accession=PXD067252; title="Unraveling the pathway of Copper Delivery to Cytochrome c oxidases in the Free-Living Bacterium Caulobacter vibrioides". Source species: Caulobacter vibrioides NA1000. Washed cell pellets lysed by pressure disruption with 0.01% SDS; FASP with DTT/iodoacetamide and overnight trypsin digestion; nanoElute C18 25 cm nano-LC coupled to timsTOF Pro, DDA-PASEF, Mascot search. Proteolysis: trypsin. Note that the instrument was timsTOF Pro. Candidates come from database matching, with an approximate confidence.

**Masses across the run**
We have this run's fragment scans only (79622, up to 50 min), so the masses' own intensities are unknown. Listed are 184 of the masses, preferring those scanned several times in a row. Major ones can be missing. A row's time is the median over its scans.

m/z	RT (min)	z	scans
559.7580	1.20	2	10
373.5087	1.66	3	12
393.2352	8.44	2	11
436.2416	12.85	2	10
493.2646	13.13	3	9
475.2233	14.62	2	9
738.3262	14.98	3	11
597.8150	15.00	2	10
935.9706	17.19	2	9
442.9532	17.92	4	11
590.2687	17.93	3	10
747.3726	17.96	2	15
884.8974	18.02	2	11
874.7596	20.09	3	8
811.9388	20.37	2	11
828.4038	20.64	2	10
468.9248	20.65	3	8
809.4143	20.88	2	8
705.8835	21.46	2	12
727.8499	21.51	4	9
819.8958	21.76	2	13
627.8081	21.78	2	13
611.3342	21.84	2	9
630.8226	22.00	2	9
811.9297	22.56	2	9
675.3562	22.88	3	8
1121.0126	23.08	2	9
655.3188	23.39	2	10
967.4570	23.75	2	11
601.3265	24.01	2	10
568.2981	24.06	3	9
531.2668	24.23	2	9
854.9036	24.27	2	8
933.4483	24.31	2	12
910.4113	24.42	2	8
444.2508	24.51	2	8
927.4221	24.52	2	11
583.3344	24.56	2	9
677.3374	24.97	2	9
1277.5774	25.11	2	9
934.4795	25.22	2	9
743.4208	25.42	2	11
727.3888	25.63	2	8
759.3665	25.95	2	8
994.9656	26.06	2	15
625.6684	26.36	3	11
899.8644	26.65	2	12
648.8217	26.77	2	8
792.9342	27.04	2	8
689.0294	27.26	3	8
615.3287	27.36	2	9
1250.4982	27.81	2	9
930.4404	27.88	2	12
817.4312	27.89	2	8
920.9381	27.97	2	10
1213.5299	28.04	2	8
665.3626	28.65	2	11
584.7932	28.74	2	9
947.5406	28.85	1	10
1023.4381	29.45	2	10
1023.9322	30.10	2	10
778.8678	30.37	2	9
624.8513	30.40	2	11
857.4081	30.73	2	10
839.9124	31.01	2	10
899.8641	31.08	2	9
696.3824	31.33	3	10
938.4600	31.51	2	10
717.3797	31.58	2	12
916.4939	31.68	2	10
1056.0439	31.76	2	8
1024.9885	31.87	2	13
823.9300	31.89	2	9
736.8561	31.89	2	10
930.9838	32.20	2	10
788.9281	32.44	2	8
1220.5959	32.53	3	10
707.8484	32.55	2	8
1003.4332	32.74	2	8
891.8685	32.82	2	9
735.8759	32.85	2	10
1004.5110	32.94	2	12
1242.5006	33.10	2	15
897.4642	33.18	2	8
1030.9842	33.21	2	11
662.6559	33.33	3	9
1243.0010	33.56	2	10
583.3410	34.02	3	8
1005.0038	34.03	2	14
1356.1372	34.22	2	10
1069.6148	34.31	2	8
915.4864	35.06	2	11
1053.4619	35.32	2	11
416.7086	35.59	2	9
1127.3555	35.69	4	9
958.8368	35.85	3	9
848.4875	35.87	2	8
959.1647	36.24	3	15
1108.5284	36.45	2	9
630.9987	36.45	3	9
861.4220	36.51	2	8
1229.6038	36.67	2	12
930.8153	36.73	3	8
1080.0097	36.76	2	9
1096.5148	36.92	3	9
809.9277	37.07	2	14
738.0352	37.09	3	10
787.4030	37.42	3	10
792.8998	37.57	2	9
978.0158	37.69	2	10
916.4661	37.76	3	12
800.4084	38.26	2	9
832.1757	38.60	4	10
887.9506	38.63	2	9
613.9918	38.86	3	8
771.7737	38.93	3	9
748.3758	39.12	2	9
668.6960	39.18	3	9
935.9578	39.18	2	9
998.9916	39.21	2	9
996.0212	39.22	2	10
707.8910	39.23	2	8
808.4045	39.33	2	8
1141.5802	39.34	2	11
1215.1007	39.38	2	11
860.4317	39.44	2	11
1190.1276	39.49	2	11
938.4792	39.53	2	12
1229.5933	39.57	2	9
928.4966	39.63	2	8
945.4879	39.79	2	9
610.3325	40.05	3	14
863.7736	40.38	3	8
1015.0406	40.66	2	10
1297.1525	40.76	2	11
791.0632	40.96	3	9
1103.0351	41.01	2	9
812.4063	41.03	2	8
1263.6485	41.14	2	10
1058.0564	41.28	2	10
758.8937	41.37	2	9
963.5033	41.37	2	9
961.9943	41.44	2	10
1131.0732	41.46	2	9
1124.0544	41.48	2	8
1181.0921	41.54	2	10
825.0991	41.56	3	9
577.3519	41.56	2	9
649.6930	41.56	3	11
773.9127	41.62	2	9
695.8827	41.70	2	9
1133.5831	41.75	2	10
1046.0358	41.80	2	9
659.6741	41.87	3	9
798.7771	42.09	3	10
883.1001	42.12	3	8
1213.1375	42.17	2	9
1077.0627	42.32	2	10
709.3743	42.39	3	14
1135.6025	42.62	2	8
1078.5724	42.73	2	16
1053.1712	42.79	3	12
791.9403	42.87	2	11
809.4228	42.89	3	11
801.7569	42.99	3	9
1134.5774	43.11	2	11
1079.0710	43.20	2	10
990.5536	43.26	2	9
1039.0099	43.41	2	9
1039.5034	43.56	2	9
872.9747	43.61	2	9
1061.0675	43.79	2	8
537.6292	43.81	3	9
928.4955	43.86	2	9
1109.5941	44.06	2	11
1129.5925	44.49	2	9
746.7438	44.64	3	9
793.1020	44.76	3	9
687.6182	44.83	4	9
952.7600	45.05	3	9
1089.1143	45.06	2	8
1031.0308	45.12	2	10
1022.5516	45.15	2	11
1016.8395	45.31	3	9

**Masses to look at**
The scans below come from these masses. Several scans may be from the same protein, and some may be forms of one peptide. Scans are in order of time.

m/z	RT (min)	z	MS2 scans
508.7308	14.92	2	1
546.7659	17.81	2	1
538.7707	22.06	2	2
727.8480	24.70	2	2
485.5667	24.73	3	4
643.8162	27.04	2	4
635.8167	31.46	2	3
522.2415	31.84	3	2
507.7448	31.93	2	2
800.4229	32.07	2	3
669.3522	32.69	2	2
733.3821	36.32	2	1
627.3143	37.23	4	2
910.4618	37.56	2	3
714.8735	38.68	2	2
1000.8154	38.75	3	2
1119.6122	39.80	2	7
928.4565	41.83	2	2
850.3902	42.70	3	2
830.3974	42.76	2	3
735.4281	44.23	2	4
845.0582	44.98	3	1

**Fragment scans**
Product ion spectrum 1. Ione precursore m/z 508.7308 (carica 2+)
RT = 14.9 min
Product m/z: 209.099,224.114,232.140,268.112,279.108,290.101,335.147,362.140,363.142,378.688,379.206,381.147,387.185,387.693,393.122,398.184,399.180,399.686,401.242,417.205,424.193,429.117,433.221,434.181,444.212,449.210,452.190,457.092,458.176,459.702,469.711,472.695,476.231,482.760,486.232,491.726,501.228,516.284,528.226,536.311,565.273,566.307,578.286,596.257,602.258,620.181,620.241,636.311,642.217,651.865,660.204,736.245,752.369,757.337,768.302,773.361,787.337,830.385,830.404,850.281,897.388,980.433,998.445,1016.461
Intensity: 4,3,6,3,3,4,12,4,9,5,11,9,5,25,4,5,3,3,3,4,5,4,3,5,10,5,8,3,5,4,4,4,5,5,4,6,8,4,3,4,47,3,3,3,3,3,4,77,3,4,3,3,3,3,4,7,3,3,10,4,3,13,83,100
Fragment assignments: 232.140 y2+; 363.142 b4-H2O+; 379.206 y3+; 381.147 b4+; 387.185 y7++; 424.193 a5+; 434.181 b5-H2O+; 444.212 y9++; 452.190 b5+; 565.273 y5+; 620.241 b7-H2O+; 636.311 y6+; 773.361 y7+; 830.385 y8+
Best hit: EGGHAGEFGR (very high)
Source protein: GMP synthase [glutamine-hydrolyzing] (guaA, B8GVI7)

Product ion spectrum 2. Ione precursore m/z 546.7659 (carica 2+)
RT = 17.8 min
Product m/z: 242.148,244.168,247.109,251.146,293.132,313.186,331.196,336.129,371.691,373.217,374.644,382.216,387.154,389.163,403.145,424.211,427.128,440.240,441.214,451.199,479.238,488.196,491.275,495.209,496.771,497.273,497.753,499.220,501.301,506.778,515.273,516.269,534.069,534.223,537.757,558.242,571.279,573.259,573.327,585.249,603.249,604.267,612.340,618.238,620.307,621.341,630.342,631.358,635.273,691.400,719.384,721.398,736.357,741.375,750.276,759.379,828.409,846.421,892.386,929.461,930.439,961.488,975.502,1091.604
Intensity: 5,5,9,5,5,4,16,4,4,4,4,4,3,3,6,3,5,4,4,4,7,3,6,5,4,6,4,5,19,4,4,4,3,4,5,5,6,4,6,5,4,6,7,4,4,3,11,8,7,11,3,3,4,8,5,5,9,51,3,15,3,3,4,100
Fragment assignments: 242.148 y5-H2O++; 244.168 y2+; 247.109 b2+; 313.186 y3-H2O+; 331.196 y3+; 403.145 internal SEEG; 501.301 y5+; 537.757 p-H2O++; 585.249 b6-CH4SO+; 612.340 y6-H2O+; 630.342 y6+; 741.375 y7-H2O+; 759.379 y7+; 828.409 y8-H2O+; 846.421 y8+
Best hit: VM(+15.99)SEEGLSPK (very high)
Source protein: Efflux pump membrane transporter (acrB2, A0A0H3C4R5)

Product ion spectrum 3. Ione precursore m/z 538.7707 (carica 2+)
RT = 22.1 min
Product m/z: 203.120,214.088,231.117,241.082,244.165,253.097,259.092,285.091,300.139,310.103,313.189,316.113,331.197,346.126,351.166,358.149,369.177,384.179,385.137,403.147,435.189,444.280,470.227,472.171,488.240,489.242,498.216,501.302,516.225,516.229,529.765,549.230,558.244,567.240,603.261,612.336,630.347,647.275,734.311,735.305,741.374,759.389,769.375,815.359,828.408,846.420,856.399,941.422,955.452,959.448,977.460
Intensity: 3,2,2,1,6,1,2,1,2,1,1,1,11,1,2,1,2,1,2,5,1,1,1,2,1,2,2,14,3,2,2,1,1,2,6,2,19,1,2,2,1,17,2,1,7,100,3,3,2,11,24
Relative to scan 2, the neutral mass is about 15.99 Da lighter. Recurring here: that scan's y2+, y3+, y5+, y6+, y7+ and y8+. Shifted by that mass: scan 2's b2+ to 231.117.
Fragment assignments: 203.120 a2+; 231.117 b2+; 241.082 internal EE-H2O; 244.165 y2+; 259.092 internal EE; 300.139 b3-H2O+; 313.189 y3-H2O+; 316.113 internal EEG; 331.197 y3+; 346.126 internal SEE; 403.147 internal SEEG; 444.280 y4+; 501.302 y5+; 529.765 p-H2O++; 612.336 y6-H2O+; 630.347 y6+; 741.374 y7-H2O+; 759.389 y7+; 815.359 b8-H2O+; 828.408 y8-H2O+; 846.420 y8+; 959.448 y9-H2O+; 977.460 y9+
Best hit: VMSEEGLSPK (very high)
Source protein: Efflux pump membrane transporter (acrB2, A0A0H3C4R5)

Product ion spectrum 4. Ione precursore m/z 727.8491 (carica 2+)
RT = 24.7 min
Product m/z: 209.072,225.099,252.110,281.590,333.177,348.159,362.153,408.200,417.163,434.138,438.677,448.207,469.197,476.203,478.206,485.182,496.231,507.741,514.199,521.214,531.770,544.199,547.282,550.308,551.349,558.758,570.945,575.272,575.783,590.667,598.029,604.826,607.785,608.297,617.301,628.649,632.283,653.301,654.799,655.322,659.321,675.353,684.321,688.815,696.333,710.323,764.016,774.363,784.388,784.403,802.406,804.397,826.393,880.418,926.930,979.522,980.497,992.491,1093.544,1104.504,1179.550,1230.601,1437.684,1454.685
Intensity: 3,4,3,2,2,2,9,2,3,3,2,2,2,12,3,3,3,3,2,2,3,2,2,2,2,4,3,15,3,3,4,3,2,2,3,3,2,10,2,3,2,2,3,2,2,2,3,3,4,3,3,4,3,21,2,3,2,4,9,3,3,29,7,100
Fragment assignments: 225.099 b2+; 362.153 b3+; 408.200 internal HNVG; 448.207 a4+; 476.203 b4+; 507.741 b10++; 547.282 y10++; 575.272 b5+; 632.283 b6+; 653.301 y5+; 654.799 b12++; 684.321 y12++; 784.388 b8-H2O+; 802.406 b8+; 880.418 y8+; 1093.544 y10+; 1230.601 y11+; 1454.685 p+
Best hit: SHHNVGGLPDYMK (very high)
Source protein: GMP synthase [glutamine-hydrolyzing] (guaA, B8GVI7)

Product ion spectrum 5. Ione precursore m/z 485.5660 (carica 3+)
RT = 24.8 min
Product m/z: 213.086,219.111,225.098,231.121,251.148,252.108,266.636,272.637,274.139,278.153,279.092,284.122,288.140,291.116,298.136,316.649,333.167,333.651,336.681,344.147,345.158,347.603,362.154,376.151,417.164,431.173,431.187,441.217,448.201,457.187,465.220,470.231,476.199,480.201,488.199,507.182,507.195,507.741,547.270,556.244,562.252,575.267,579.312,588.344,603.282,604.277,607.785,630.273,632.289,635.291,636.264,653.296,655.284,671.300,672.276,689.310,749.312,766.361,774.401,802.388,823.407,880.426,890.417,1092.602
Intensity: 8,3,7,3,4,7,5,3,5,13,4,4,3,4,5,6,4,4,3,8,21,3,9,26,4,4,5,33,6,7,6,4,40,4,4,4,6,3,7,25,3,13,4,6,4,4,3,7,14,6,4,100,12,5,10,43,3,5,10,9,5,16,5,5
Same neutral mass as scan 4, in a different charge state and at about the same time. Recurring here: that scan's b4+, b5+, b6+, b8+, b10++, y5+, y8+ and y10++.
Fragment assignments: 213.086 internal PD; 225.098 b2+; 252.108 internal HN; 278.153 y2+; 288.140 b5++; 316.649 b6++; 344.147 b3-H2O+; 345.158 b7++; 362.154 b3+; 376.151 internal PDY; 441.217 y3+; 448.201 a4+; 476.199 b4+; 507.741 b10++; 547.270 y10++; 556.244 y4+; 575.267 b5+; 632.289 b6+; 635.291 y5-H2O+; 636.264 y5-NH3+; 653.296 y5+; 671.300 b7-H2O+; 689.310 b7+; 774.401 a8+; 802.388 b8+; 823.407 y7+; 880.426 y8+
Best hit: SHHNVGGLPDYMK (very high)
Source protein: GMP synthase [glutamine-hydrolyzing] (guaA, B8GVI7)

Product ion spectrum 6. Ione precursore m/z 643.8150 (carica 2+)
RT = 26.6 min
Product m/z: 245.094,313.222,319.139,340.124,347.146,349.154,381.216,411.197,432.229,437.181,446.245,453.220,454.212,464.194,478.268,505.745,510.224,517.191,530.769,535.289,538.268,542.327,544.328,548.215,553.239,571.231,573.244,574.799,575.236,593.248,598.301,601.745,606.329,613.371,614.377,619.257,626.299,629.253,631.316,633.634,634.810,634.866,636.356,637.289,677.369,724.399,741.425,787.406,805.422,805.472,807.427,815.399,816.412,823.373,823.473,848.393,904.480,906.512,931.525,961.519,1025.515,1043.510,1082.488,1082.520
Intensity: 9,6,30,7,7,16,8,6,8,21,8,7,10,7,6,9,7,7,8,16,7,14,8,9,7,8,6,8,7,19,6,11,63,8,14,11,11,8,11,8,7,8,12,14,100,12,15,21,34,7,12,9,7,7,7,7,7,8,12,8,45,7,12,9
Fragment assignments: 245.094 b2-NH3+; 313.222 y3-H2O+; 319.139 b3+; 464.194 b4-H2O+; 478.268 y4+; 535.289 y5+; 542.327 y6-CH4SO+; 606.329 y6+; 634.810 p-H2O++; 677.369 y7+; 741.425 y8-CH4SO+; 805.422 y8+; 1025.515 y10+
Best hit: FNGYQAAGM(+15.99)AIK (very high)
Source protein: Efflux pump membrane transporter (acrB2, A0A0H3C4R5)

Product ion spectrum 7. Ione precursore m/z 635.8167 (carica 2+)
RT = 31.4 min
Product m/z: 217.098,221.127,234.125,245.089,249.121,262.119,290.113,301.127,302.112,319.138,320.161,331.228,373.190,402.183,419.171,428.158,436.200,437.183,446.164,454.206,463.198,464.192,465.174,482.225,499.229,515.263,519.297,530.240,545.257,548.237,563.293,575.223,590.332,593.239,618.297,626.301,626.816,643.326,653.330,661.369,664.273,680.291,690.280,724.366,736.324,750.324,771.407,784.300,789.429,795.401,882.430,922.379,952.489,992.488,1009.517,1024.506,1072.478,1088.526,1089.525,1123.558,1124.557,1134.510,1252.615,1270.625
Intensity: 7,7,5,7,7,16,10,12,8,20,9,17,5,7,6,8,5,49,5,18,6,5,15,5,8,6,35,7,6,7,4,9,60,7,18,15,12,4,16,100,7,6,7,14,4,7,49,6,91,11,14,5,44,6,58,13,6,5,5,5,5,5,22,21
Relative to scan 6, the neutral mass is about 16.00 Da lighter. Shared peaks include scan 6's b3+. Shifted by that mass: that scan's y5+ to 519.297, y6+ to 590.332, y7+ to 661.369, y8+ to 789.429, y10+ to 1009.517.
Fragment assignments: 234.125 a2+; 245.089 b2-NH3+; 262.119 b2+; 301.127 b3-H2O+; 302.112 b3-NH3+; 319.138 b3+; 331.228 y3+; 373.190 internal GMAI; 464.192 b4-H2O+; 465.174 b4-NH3+; 519.297 y5+; 590.332 y6+; 593.239 b5-NH3+; 626.816 p-H2O++; 661.369 y7+; 664.273 b6-NH3+; 789.429 y8+; 922.379 b9-H2O+; 952.489 y9+; 992.488 y10-NH3+; 1009.517 y10+; 1123.558 y11+; 1124.557 y11+ iso1; 1270.625 p+
Best hit: FNGYQAAGMAIK (very high)
Source protein: Efflux pump membrane transporter (acrB2, A0A0H3C4R5)
Looks chimeric with: TFAASAAFTETR/2 at m/z 636.81, with 249.121 b2+; 320.161 b3+; 724.366 y6+; 795.401 y7+; 882.430 y8+; 1024.506 y10+

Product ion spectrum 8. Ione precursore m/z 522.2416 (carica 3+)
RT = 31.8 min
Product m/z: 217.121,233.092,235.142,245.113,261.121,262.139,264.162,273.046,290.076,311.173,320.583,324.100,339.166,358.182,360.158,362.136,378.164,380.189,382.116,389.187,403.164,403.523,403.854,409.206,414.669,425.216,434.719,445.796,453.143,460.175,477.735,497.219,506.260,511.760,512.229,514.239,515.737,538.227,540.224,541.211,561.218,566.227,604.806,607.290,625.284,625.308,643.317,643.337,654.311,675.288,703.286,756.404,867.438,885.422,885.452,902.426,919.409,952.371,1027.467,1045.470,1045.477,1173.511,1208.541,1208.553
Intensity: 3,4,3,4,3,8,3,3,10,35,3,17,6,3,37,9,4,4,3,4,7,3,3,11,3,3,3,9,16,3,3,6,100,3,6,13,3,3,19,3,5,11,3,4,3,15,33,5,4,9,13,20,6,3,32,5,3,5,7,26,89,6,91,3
Fragment assignments: 245.113 y2-NH3+; 262.139 y2+; 324.100 internal YC(+57.02); 339.166 b4-H2O+; 360.158 internal PFD; 403.164 internal C(+57.02)EI; 409.206 y3+; 434.719 y7-NH3++; 453.143 internal YC(+57.02)E; 506.260 y4+; 514.239 y8-H2O++; 540.224 internal C(+57.02)EIH; 566.227 internal YC(+57.02)EI; 625.308 y5-H2O+; 643.317 y5+; 654.311 y10++; 756.404 y6+; 867.438 y7-H2O+; 885.452 y7+; 1027.467 y8-H2O+; 1045.477 y8+; 1208.541 y9+
Best hit: EAGVYC(+57.02)EIHPFDK (very high)
Source protein: GMP synthase [glutamine-hydrolyzing] (guaA, B8GVI7)

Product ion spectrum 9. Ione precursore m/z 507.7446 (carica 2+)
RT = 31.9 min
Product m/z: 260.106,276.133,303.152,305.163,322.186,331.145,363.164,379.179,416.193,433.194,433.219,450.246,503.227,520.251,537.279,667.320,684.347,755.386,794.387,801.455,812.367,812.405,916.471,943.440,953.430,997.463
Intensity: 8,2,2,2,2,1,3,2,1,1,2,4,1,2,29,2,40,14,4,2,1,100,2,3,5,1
Fragment assignments: 260.106 b3+; 276.133 internal QF; 305.163 y2-NH3+; 322.186 y2+; 331.145 b4+; 363.164 internal FSQ; 433.219 y3-NH3+; 450.246 y3+; 520.251 y4-NH3+; 537.279 y4+; 667.320 y5-NH3+; 684.347 y5+; 755.386 y6+; 794.387 y7-H2O+; 812.405 y7+; 943.440 y8+
Best hit: AMGAFSQFR (very high)
Source protein: Efflux pump membrane transporter (acrB2, A0A0H3C4R5)

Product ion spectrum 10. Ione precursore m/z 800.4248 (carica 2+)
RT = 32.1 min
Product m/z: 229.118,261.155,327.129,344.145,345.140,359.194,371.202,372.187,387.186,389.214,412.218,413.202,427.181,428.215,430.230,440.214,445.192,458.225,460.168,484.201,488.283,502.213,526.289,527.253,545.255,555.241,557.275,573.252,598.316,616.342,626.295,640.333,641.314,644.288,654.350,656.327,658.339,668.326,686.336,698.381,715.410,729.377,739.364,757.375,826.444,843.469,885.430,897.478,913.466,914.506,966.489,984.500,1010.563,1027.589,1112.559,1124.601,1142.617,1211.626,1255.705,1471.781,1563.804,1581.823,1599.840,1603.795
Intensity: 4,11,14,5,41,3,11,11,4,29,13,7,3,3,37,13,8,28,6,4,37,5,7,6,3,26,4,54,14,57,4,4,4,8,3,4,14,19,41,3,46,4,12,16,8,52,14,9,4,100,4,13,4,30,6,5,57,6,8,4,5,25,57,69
Fragment assignments: 229.118 internal DI; 261.155 y2+; 327.129 b4-H2O+; 344.145 internal DID; 345.140 b4+; 371.202 y3-H2O+; 372.187 y3-NH3+; 387.186 internal GTDI; 389.214 y3+; 428.215 internal DIAQ; 430.230 a5+; 440.214 b5-H2O+; 445.192 internal TDID; 458.225 b5+; 488.283 y4+; 545.255 a6+; 555.241 b6-H2O+; 573.252 b6+; 616.342 y5+; 658.339 a7+; 668.326 b7-H2O+; 686.336 b7+; 698.381 y6-NH3+; 715.410 y6+; 729.377 a8+; 739.364 b8-H2O+; 757.375 b8+; 826.444 y7-NH3+; 843.469 y7+; 885.430 b9+; 897.478 y8-NH3+; 914.506 y8+; 966.489 b10-H2O+; 984.500 b10+; 1010.563 y9-NH3+; 1027.589 y9+; 1112.559 b11+; 1124.601 y10-H2O+; 1142.617 y10+; 1211.626 b12+; 1255.705 y11+; 1471.781 y13+; 1599.840 p+
Best hit: AGTDIDIAQVQVQNK (very high)
Source protein: Efflux pump membrane transporter (acrB2, A0A0H3C4R5)

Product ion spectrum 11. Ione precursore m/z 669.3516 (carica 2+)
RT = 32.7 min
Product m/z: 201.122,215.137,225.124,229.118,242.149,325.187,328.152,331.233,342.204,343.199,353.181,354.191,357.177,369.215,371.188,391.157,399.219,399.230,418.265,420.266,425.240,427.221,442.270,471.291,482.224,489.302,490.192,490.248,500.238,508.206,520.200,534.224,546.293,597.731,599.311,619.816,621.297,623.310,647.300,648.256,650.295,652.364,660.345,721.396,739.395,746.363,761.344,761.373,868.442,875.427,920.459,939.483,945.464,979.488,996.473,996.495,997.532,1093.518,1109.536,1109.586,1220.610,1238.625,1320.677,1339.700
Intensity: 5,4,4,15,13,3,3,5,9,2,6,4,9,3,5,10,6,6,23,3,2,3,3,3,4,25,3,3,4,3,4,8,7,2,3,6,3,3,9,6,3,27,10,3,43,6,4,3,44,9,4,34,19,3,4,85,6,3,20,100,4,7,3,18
Fragment assignments: 201.122 a2+; 229.118 b2+; 242.149 internal LGA; 331.233 y3+; 342.204 b3+; 343.199 internal ASIA; 399.219 b4+; 418.265 y4+; 471.291 y5-H2O+; 489.302 y5+; 490.248 y10-NH3++; 546.293 y11-H2O++; 599.311 b6+; 619.816 y12++; 652.364 y6+; 660.345 p-H2O++; 721.396 y7-H2O+; 739.395 y7+; 868.442 y8+; 939.483 y9+; 996.495 y10+; 1109.586 y11+; 1220.610 y12-H2O+; 1238.625 y12+
Best hit: VELGAESYASIAK (very high)
Source protein: Efflux pump membrane transporter (acrB2, A0A0H3C4R5)

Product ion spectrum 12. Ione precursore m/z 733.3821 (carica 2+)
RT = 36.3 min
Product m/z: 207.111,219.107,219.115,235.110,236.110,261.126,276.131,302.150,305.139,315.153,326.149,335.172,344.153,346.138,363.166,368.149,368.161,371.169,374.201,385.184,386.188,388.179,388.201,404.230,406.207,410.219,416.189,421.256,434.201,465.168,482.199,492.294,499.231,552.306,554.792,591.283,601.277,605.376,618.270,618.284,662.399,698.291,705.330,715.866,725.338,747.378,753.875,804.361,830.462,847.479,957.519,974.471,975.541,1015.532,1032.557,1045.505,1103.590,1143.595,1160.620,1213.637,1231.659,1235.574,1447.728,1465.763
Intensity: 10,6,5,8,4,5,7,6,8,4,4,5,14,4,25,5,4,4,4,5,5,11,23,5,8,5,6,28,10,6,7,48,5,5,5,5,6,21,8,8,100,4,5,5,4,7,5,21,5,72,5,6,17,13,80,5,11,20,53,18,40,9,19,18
Fragment assignments: 207.111 a2+; 235.110 b2+; 335.172 a4+; 363.166 b4+; 371.169 internal AGQN; 404.230 y3-NH3+; 406.207 a5+; 416.189 b5-H2O+; 421.256 y3+; 434.201 b5+; 492.294 y4+; 552.306 y11++; 601.277 b7-H2O+; 605.376 y5+; 662.399 y6+; 804.361 b9+; 830.462 y8-NH3+; 847.479 y8+; 974.471 b11+; 975.541 y9+; 1015.532 y10-NH3+; 1032.557 y10+; 1045.505 b12+; 1103.590 y11+; 1143.595 y12-NH3+; 1160.620 y12+; 1231.659 y13+; 1465.763 p+
Best hit: SFAGAGQNAGLAFVR (very high)
Source protein: Efflux pump membrane transporter (acrB2, A0A0H3C4R5)

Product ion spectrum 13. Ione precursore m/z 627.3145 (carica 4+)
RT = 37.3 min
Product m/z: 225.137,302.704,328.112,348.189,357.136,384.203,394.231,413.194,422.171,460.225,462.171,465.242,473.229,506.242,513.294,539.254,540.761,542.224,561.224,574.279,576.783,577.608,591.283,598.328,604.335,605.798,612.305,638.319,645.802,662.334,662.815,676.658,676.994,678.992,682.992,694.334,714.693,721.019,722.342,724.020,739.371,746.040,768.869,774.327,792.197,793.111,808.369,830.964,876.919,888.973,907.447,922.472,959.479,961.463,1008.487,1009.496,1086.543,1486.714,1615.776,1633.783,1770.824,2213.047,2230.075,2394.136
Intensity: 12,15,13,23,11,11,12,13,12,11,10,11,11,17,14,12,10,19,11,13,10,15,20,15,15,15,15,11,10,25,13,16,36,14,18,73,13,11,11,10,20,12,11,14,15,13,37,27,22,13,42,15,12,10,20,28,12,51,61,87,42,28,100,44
Fragment assignments: 348.189 b3+; 413.194 internal QFH; 645.802 y11-H2O++; 694.334 y6+; 768.869 y13++; 808.369 y7+; 876.919 y15-H2O++; 907.447 y8+; 1008.487 y9+; 1615.776 y14-H2O+; 1633.783 y14+; 1770.824 y15+; 2213.047 y19-NH3+; 2230.075 y19+
Best hit: IYALQFHPEVYHTVNGPAMYR (high)
Source protein: GMP synthase [glutamine-hydrolyzing] (guaA, B8GVI7)

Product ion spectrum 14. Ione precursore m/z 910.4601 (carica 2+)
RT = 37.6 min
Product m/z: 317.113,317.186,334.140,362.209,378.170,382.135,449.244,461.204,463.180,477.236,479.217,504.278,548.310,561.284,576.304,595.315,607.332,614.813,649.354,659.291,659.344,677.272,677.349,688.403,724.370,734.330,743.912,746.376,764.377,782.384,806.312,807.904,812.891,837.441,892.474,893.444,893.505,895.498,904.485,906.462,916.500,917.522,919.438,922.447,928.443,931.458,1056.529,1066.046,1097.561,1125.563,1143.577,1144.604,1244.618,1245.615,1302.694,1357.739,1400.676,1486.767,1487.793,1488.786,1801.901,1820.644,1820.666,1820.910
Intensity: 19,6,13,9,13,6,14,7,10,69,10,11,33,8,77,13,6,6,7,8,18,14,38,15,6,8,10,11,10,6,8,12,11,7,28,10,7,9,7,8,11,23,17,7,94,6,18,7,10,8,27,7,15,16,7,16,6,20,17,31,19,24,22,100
Fragment assignments: 334.140 y2+; 362.209 b3+; 463.180 y3+; 477.236 b4+; 479.217 internal YDVT; 548.310 a5+; 576.304 b5+; 649.354 a6+; 659.291 y5-H2O+; 659.344 b6-H2O+; 677.349 b6+; 734.330 y6+; 746.376 b7-H2O+; 764.377 b7+; 892.474 b8+; 928.443 y8+; 1056.529 y9+; 1125.563 y10-H2O+; 1143.577 y10+; 1244.618 y11+; 1245.615 y11+ iso1; 1357.739 b13+; 1486.767 b14+
Best hit: VVYDVTSKPPGTIEWE (very high)
Source protein: GMP synthase [glutamine-hydrolyzing] (guaA, B8GVI7)

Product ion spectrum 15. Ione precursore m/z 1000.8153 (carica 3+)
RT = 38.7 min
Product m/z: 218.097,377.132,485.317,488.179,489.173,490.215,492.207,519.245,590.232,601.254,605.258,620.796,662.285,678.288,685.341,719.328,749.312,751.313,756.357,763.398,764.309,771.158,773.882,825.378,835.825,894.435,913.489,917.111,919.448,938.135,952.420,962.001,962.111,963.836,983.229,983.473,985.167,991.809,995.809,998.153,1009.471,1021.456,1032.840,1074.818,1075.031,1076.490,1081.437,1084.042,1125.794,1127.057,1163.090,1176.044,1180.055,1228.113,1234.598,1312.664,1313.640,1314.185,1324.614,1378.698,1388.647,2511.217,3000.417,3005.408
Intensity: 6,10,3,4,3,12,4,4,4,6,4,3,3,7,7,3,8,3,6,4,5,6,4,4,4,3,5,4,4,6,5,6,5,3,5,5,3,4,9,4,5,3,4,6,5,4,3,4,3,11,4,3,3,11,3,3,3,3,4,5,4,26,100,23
Fragment assignments: 218.097 a2+; 377.132 b3+; 485.317 y4+; 490.215 b4+; 678.288 b6+; 685.341 y12++; 749.312 b7+; 763.398 y14++; 894.435 b17++; 983.473 y9-H2O+; 1312.664 y25++; 2511.217 y24+; 3000.417 p+
Best hit: NMMLGMASQDPSLVGVRPN(+0.98)GQDDTPQLK (moderate); or NMMLGMASQDPSLVGVRPNGQ(+0.98)DDTPQLK (very low)
Localization is not certain.
Source protein: Efflux pump membrane transporter (acrB2, A0A0H3C4R5), if the peptide is right

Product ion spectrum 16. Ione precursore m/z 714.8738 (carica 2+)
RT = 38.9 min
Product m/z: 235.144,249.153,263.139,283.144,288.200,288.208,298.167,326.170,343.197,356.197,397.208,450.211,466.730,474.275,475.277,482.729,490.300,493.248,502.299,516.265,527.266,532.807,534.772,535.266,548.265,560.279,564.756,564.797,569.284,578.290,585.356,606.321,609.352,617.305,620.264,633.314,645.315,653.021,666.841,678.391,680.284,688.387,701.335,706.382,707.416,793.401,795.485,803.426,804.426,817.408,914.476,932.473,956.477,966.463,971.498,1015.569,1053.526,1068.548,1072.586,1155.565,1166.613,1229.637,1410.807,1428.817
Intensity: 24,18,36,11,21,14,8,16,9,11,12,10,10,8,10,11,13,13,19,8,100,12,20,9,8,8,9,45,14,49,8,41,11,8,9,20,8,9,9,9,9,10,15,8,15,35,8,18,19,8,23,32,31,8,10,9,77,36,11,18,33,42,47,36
Fragment assignments: 235.144 a2+; 263.139 b2+; 397.208 y7++; 490.300 y4+; 527.266 y9++; 678.391 y6+; 793.401 y7+; 956.477 y8+; 1053.526 y9+; 1166.613 y10+
Best hit: YVIPYDSTPFVK (very high)
Source protein: Efflux pump membrane transporter (acrB2, A0A0H3C4R5)

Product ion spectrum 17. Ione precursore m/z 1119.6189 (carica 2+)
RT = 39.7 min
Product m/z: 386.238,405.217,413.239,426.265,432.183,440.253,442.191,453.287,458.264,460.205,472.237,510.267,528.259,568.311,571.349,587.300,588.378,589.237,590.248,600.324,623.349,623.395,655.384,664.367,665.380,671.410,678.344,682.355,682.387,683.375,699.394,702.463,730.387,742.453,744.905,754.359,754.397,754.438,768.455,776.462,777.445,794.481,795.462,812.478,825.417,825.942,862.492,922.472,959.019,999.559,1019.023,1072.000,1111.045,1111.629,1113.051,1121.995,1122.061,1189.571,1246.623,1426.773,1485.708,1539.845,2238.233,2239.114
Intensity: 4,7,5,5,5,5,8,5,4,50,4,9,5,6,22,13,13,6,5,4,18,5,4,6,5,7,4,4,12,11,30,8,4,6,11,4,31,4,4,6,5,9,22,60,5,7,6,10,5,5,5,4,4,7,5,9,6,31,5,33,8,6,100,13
Fragment assignments: 568.311 b6-H2O+; 571.349 y6-NH3+; 588.378 y6+; 671.410 a7+; 682.387 b7-NH3+; 699.394 b7+; 794.481 b8-H2O+; 795.462 b8-NH3+; 812.478 b8+; 862.492 y16++; 1426.773 y13+; 1539.845 y14+
Best hit: LQTATALLPQEVQ(+0.98)QQGLTVAK (very low); or LQTATALLPQ(+0.98)EVQQQGLTVAK (very low); or LQTATALLPQEVQQQ(+0.98)GLTVAK (very low); or LQTATALLPQEVQQ(+0.98)QGLTVAK (very low)
Localization is not certain.
Source protein: Efflux pump membrane transporter (acrB2, A0A0H3C4R5), if the peptide is right

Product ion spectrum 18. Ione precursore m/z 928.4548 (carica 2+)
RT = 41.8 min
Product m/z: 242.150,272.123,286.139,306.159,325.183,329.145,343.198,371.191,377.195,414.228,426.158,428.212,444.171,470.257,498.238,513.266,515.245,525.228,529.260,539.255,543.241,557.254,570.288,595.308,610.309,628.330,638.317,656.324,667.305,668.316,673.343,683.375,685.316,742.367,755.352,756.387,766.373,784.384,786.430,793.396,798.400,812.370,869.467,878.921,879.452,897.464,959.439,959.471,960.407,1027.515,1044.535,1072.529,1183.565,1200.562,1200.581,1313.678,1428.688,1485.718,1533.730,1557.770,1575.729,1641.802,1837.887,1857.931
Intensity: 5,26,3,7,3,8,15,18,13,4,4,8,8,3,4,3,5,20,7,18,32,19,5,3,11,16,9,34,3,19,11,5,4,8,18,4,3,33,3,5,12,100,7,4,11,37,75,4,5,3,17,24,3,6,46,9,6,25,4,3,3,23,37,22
Fragment assignments: 242.150 internal IQ; 272.123 b3+; 286.139 internal GDI; 306.159 y2+; 329.145 internal DGVG; 343.198 a4+; 371.191 b4+; 377.195 y3+; 428.212 b5+; 470.257 internal DIQL; 515.245 a6+; 525.228 b6-H2O+; 543.241 b6+; 628.330 a7+; 638.317 b7-H2O+; 656.324 b7+; 668.316 y5+; 755.352 y6+; 756.387 a8+; 766.373 b8-H2O+; 784.384 b8+; 812.370 y7+; 869.467 a9+; 878.921 y16++; 879.452 b9-H2O+; 897.464 b9+; 959.439 y8+; 1027.515 b10-NH3+; 1044.535 b10+; 1072.529 y9+; 1183.565 y10-NH3+; 1200.581 y10+; 1313.678 y11+; 1428.688 y12+; 1485.718 y13+; 1533.730 b15-NH3+; 1641.802 y15+
Best hit: VDGVGDIQLFGSQYAMR (very high)
Source protein: Efflux pump membrane transporter (acrB2, A0A0H3C4R5)

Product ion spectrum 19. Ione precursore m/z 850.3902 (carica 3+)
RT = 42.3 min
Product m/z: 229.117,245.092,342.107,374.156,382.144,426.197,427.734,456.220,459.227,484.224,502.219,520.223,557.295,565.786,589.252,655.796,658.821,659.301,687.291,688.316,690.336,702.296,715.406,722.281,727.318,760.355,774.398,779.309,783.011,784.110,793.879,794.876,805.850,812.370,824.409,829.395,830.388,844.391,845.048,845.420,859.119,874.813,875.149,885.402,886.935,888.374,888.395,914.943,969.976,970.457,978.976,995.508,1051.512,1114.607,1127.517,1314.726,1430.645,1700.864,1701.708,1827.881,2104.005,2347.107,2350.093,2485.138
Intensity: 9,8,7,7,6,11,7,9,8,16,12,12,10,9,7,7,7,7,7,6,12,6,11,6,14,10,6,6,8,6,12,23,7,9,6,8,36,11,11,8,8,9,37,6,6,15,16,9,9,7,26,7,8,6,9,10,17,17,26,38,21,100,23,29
Fragment assignments: 484.224 y4+; 520.223 internal PM(+15.99)FQ; 702.296 y6+; 722.281 b6+; 779.309 b7+; 793.879 y15++; 829.395 y16++; 844.391 p-H2O+++; 888.374 y7+; 969.976 y19-NH3++; 1430.645 y13+; 1827.881 y18+; 2347.107 y22+
Best hit: DSPM(+15.99)FQGLAGVGGVETVWMSHGDR (high)
Source protein: GMP synthase [glutamine-hydrolyzing] (guaA, B8GVI7)

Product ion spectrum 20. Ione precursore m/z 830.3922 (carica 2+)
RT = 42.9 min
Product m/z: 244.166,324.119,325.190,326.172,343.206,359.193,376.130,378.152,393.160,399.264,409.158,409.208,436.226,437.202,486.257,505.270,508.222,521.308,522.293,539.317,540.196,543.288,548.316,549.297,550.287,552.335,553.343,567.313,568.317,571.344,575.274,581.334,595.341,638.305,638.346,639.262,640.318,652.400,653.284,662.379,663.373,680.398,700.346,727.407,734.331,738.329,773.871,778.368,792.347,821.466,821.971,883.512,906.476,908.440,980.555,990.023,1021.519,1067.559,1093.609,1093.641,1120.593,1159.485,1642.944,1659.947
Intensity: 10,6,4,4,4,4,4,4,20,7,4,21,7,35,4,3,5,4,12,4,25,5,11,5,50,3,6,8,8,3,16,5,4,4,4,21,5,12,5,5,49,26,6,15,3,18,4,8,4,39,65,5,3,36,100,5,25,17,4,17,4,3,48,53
Fragment assignments: 244.166 y2+; 359.193 y3+; 376.130 b3-NH3+; 378.152 internal MM(+15.99)V; 393.160 b3+; 540.196 b4+; 575.274 y5+; 639.262 b5+; 734.331 b6-H2O+; 738.329 y6+; 792.347 b7-NH3+; 908.440 y8+; 1021.519 y9+; 1120.593 y10+
Best hit: NFMM(+15.99)VIGLYSEDPK (very high)
Source protein: Efflux pump membrane transporter (acrB2, A0A0H3C4R5)
Looks chimeric with: QPDLLIPGVIAAEPAR/2 at m/z 830.48, with 543.288 y5+; 567.313 b5+; 680.398 b6+; 727.407 y7+; 980.555 y10+; 1093.641 y11+

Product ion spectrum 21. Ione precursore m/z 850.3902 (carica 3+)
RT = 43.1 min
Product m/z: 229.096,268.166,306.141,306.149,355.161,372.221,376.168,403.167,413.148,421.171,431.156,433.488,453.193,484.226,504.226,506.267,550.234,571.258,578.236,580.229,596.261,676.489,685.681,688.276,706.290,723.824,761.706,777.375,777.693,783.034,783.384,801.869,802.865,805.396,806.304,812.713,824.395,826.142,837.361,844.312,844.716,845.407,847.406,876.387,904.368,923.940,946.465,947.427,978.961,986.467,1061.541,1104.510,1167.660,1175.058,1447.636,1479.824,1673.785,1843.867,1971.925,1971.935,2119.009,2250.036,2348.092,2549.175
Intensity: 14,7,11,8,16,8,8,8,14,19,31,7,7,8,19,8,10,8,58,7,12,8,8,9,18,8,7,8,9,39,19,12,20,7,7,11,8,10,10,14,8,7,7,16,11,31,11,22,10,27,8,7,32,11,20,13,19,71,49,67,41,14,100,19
Fragment assignments: 376.168 internal PMF; 403.167 a4+; 413.148 b4-H2O+; 431.156 b4+; 484.226 y4+; 504.226 internal PMFQ; 550.234 a5+; 571.258 y5+; 578.236 b5+; 688.276 b6-H2O+; 706.290 b6+; 723.824 y13++; 783.034 y22+++; 801.869 y15++; 844.716 p-NH3+++; 876.387 b8+; 904.368 y7+; 947.427 b9+; 986.467 y19++; 1673.785 y16+; 1843.867 y18+; 1971.935 y19+; 2119.009 y20+; 2250.036 y21+
Best hit: DSPMFQGLAGVGGVETVWM(+15.99)SHGDR (high)
Source protein: GMP synthase [glutamine-hydrolyzing] (guaA, B8GVI7)

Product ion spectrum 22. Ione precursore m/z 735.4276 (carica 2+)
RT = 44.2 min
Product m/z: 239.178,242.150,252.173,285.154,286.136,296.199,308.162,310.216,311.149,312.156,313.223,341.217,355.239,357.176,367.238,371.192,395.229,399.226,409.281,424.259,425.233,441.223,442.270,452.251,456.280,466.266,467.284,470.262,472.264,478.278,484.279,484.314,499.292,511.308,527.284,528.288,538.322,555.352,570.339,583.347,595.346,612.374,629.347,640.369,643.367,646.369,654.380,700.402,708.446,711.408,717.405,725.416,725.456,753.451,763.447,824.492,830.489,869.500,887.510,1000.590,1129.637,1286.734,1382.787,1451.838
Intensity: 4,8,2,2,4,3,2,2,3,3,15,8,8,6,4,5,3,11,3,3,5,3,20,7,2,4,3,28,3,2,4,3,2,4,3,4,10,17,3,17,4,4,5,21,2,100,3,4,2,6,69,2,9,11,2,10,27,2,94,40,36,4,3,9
Fragment assignments: 242.150 b3+; 313.223 a4+; 341.217 b4+; 399.226 internal LGVE; 452.251 b5-H2O+; 470.262 b5+; 478.278 y4+; 555.352 a6+; 583.347 b6+; 612.374 a7+; 629.347 y6-NH3+; 640.369 b7+; 643.367 y13++; 646.369 y6+; 717.405 y7+; 725.456 a8+; 753.451 b8+; 824.492 b9+; 830.489 y8+; 887.510 y9+; 1000.590 y10+; 1129.637 y11+
Best hit: ALGVELGLAPAFVGR (very high)
Source protein: GMP synthase [glutamine-hydrolyzing] (guaA, B8GVI7)

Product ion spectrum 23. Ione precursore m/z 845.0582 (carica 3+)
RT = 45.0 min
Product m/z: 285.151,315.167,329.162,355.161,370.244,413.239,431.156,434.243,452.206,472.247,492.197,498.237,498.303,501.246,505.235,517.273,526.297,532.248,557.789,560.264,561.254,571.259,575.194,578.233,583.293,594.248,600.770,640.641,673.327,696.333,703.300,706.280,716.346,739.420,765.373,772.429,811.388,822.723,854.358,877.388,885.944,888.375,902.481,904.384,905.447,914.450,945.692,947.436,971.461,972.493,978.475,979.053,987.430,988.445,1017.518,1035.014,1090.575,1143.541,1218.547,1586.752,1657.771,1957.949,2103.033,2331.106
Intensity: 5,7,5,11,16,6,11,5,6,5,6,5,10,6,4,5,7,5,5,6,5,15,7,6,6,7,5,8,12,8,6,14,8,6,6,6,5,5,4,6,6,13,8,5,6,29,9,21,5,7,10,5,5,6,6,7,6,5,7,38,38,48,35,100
Relative to scan 19, this peptide measures about 16.00 Da lighter. Shared peaks include that scan's y7+. Moved by the same mass: scan 19's b6+ to 706.280, y22+ to 2331.106.
Fragment assignments: 329.162 y3-H2O+; 431.156 b4+; 561.254 internal PMFQG; 571.259 y5+; 578.233 b5+; 600.770 y10-NH3++; 706.280 b6+; 765.373 y14++; 885.944 y17++; 888.375 y7+; 905.447 y18-H2O++; 914.450 y18++; 947.436 b9+; 978.475 y19++; 987.430 y8+; 1586.752 y15+; 1657.771 y16+; 2103.033 y20+; 2331.106 y22+
Best hit: DSPMFQGLAGVGGVETVWMSHGDR (high)
Source protein: GMP synthase [glutamine-hydrolyzing] (guaA, B8GVI7)

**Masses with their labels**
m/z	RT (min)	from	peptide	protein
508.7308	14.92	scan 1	EGGHAGEFGR	guaA
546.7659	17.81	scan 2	VM(+15.99)SEEGLSPK	acrB2
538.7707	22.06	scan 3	VMSEEGLSPK	acrB2
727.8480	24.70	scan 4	SHHNVGGLPDYMK	guaA
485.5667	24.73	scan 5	SHHNVGGLPDYMK	guaA
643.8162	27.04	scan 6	FNGYQAAGM(+15.99)AIK	acrB2
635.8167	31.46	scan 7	FNGYQAAGMAIK	acrB2
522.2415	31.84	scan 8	EAGVYC(+57.02)EIHPFDK	guaA
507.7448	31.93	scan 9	AMGAFSQFR	acrB2
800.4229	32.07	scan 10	AGTDIDIAQVQVQNK	acrB2
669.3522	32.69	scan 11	VELGAESYASIAK	acrB2
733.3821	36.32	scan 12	SFAGAGQNAGLAFVR	acrB2
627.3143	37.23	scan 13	IYALQFHPEVYHTVNGPAMYR	guaA
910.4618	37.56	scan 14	VVYDVTSKPPGTIEWE	guaA
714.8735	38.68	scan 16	YVIPYDSTPFVK	acrB2
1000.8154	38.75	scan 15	NMMLGMASQDPSLVGVRPN(+0.98)GQDDTPQLK (uncertain)	acrB2, if the peptide is right
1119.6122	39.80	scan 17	LQTATALLPQEVQ(+0.98)QQGLTVAK (only a guess)	acrB2, if the peptide is right
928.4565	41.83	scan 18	VDGVGDIQLFGSQYAMR	acrB2
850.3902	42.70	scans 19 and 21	DSPM(+15.99)FQGLAGVGGVETVWMSHGDR	guaA
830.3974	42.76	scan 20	NFMM(+15.99)VIGLYSEDPK	acrB2
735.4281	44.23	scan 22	ALGVELGLAPAFVGR	guaA
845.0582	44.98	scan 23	DSPMFQGLAGVGGVETVWMSHGDR	guaA

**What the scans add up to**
- Scans 1, 4, 5, 8, 13, 14, 19, 21, 22 and 23: 7 peptides of GMP synthase [glutamine-hydrolyzing] (guaA, B8GVI7). These scans cover residues 29-41, 101-110, 118-141, 170-190, 352-364, 381-395 and 505-520 of its 520 residues.
- Scans 2, 3, 6, 7, 9, 10, 11, 12, 16, 18 and 20: 9 peptides of Efflux pump membrane transporter (acrB2, A0A0H3C4R5). These scans cover residues 97-111, 136-149, 170-186, 269-293, 324-335, 420-429, 616-630 and 651-659 of its 1051 residues. Scans 15 and 17 may belong here too.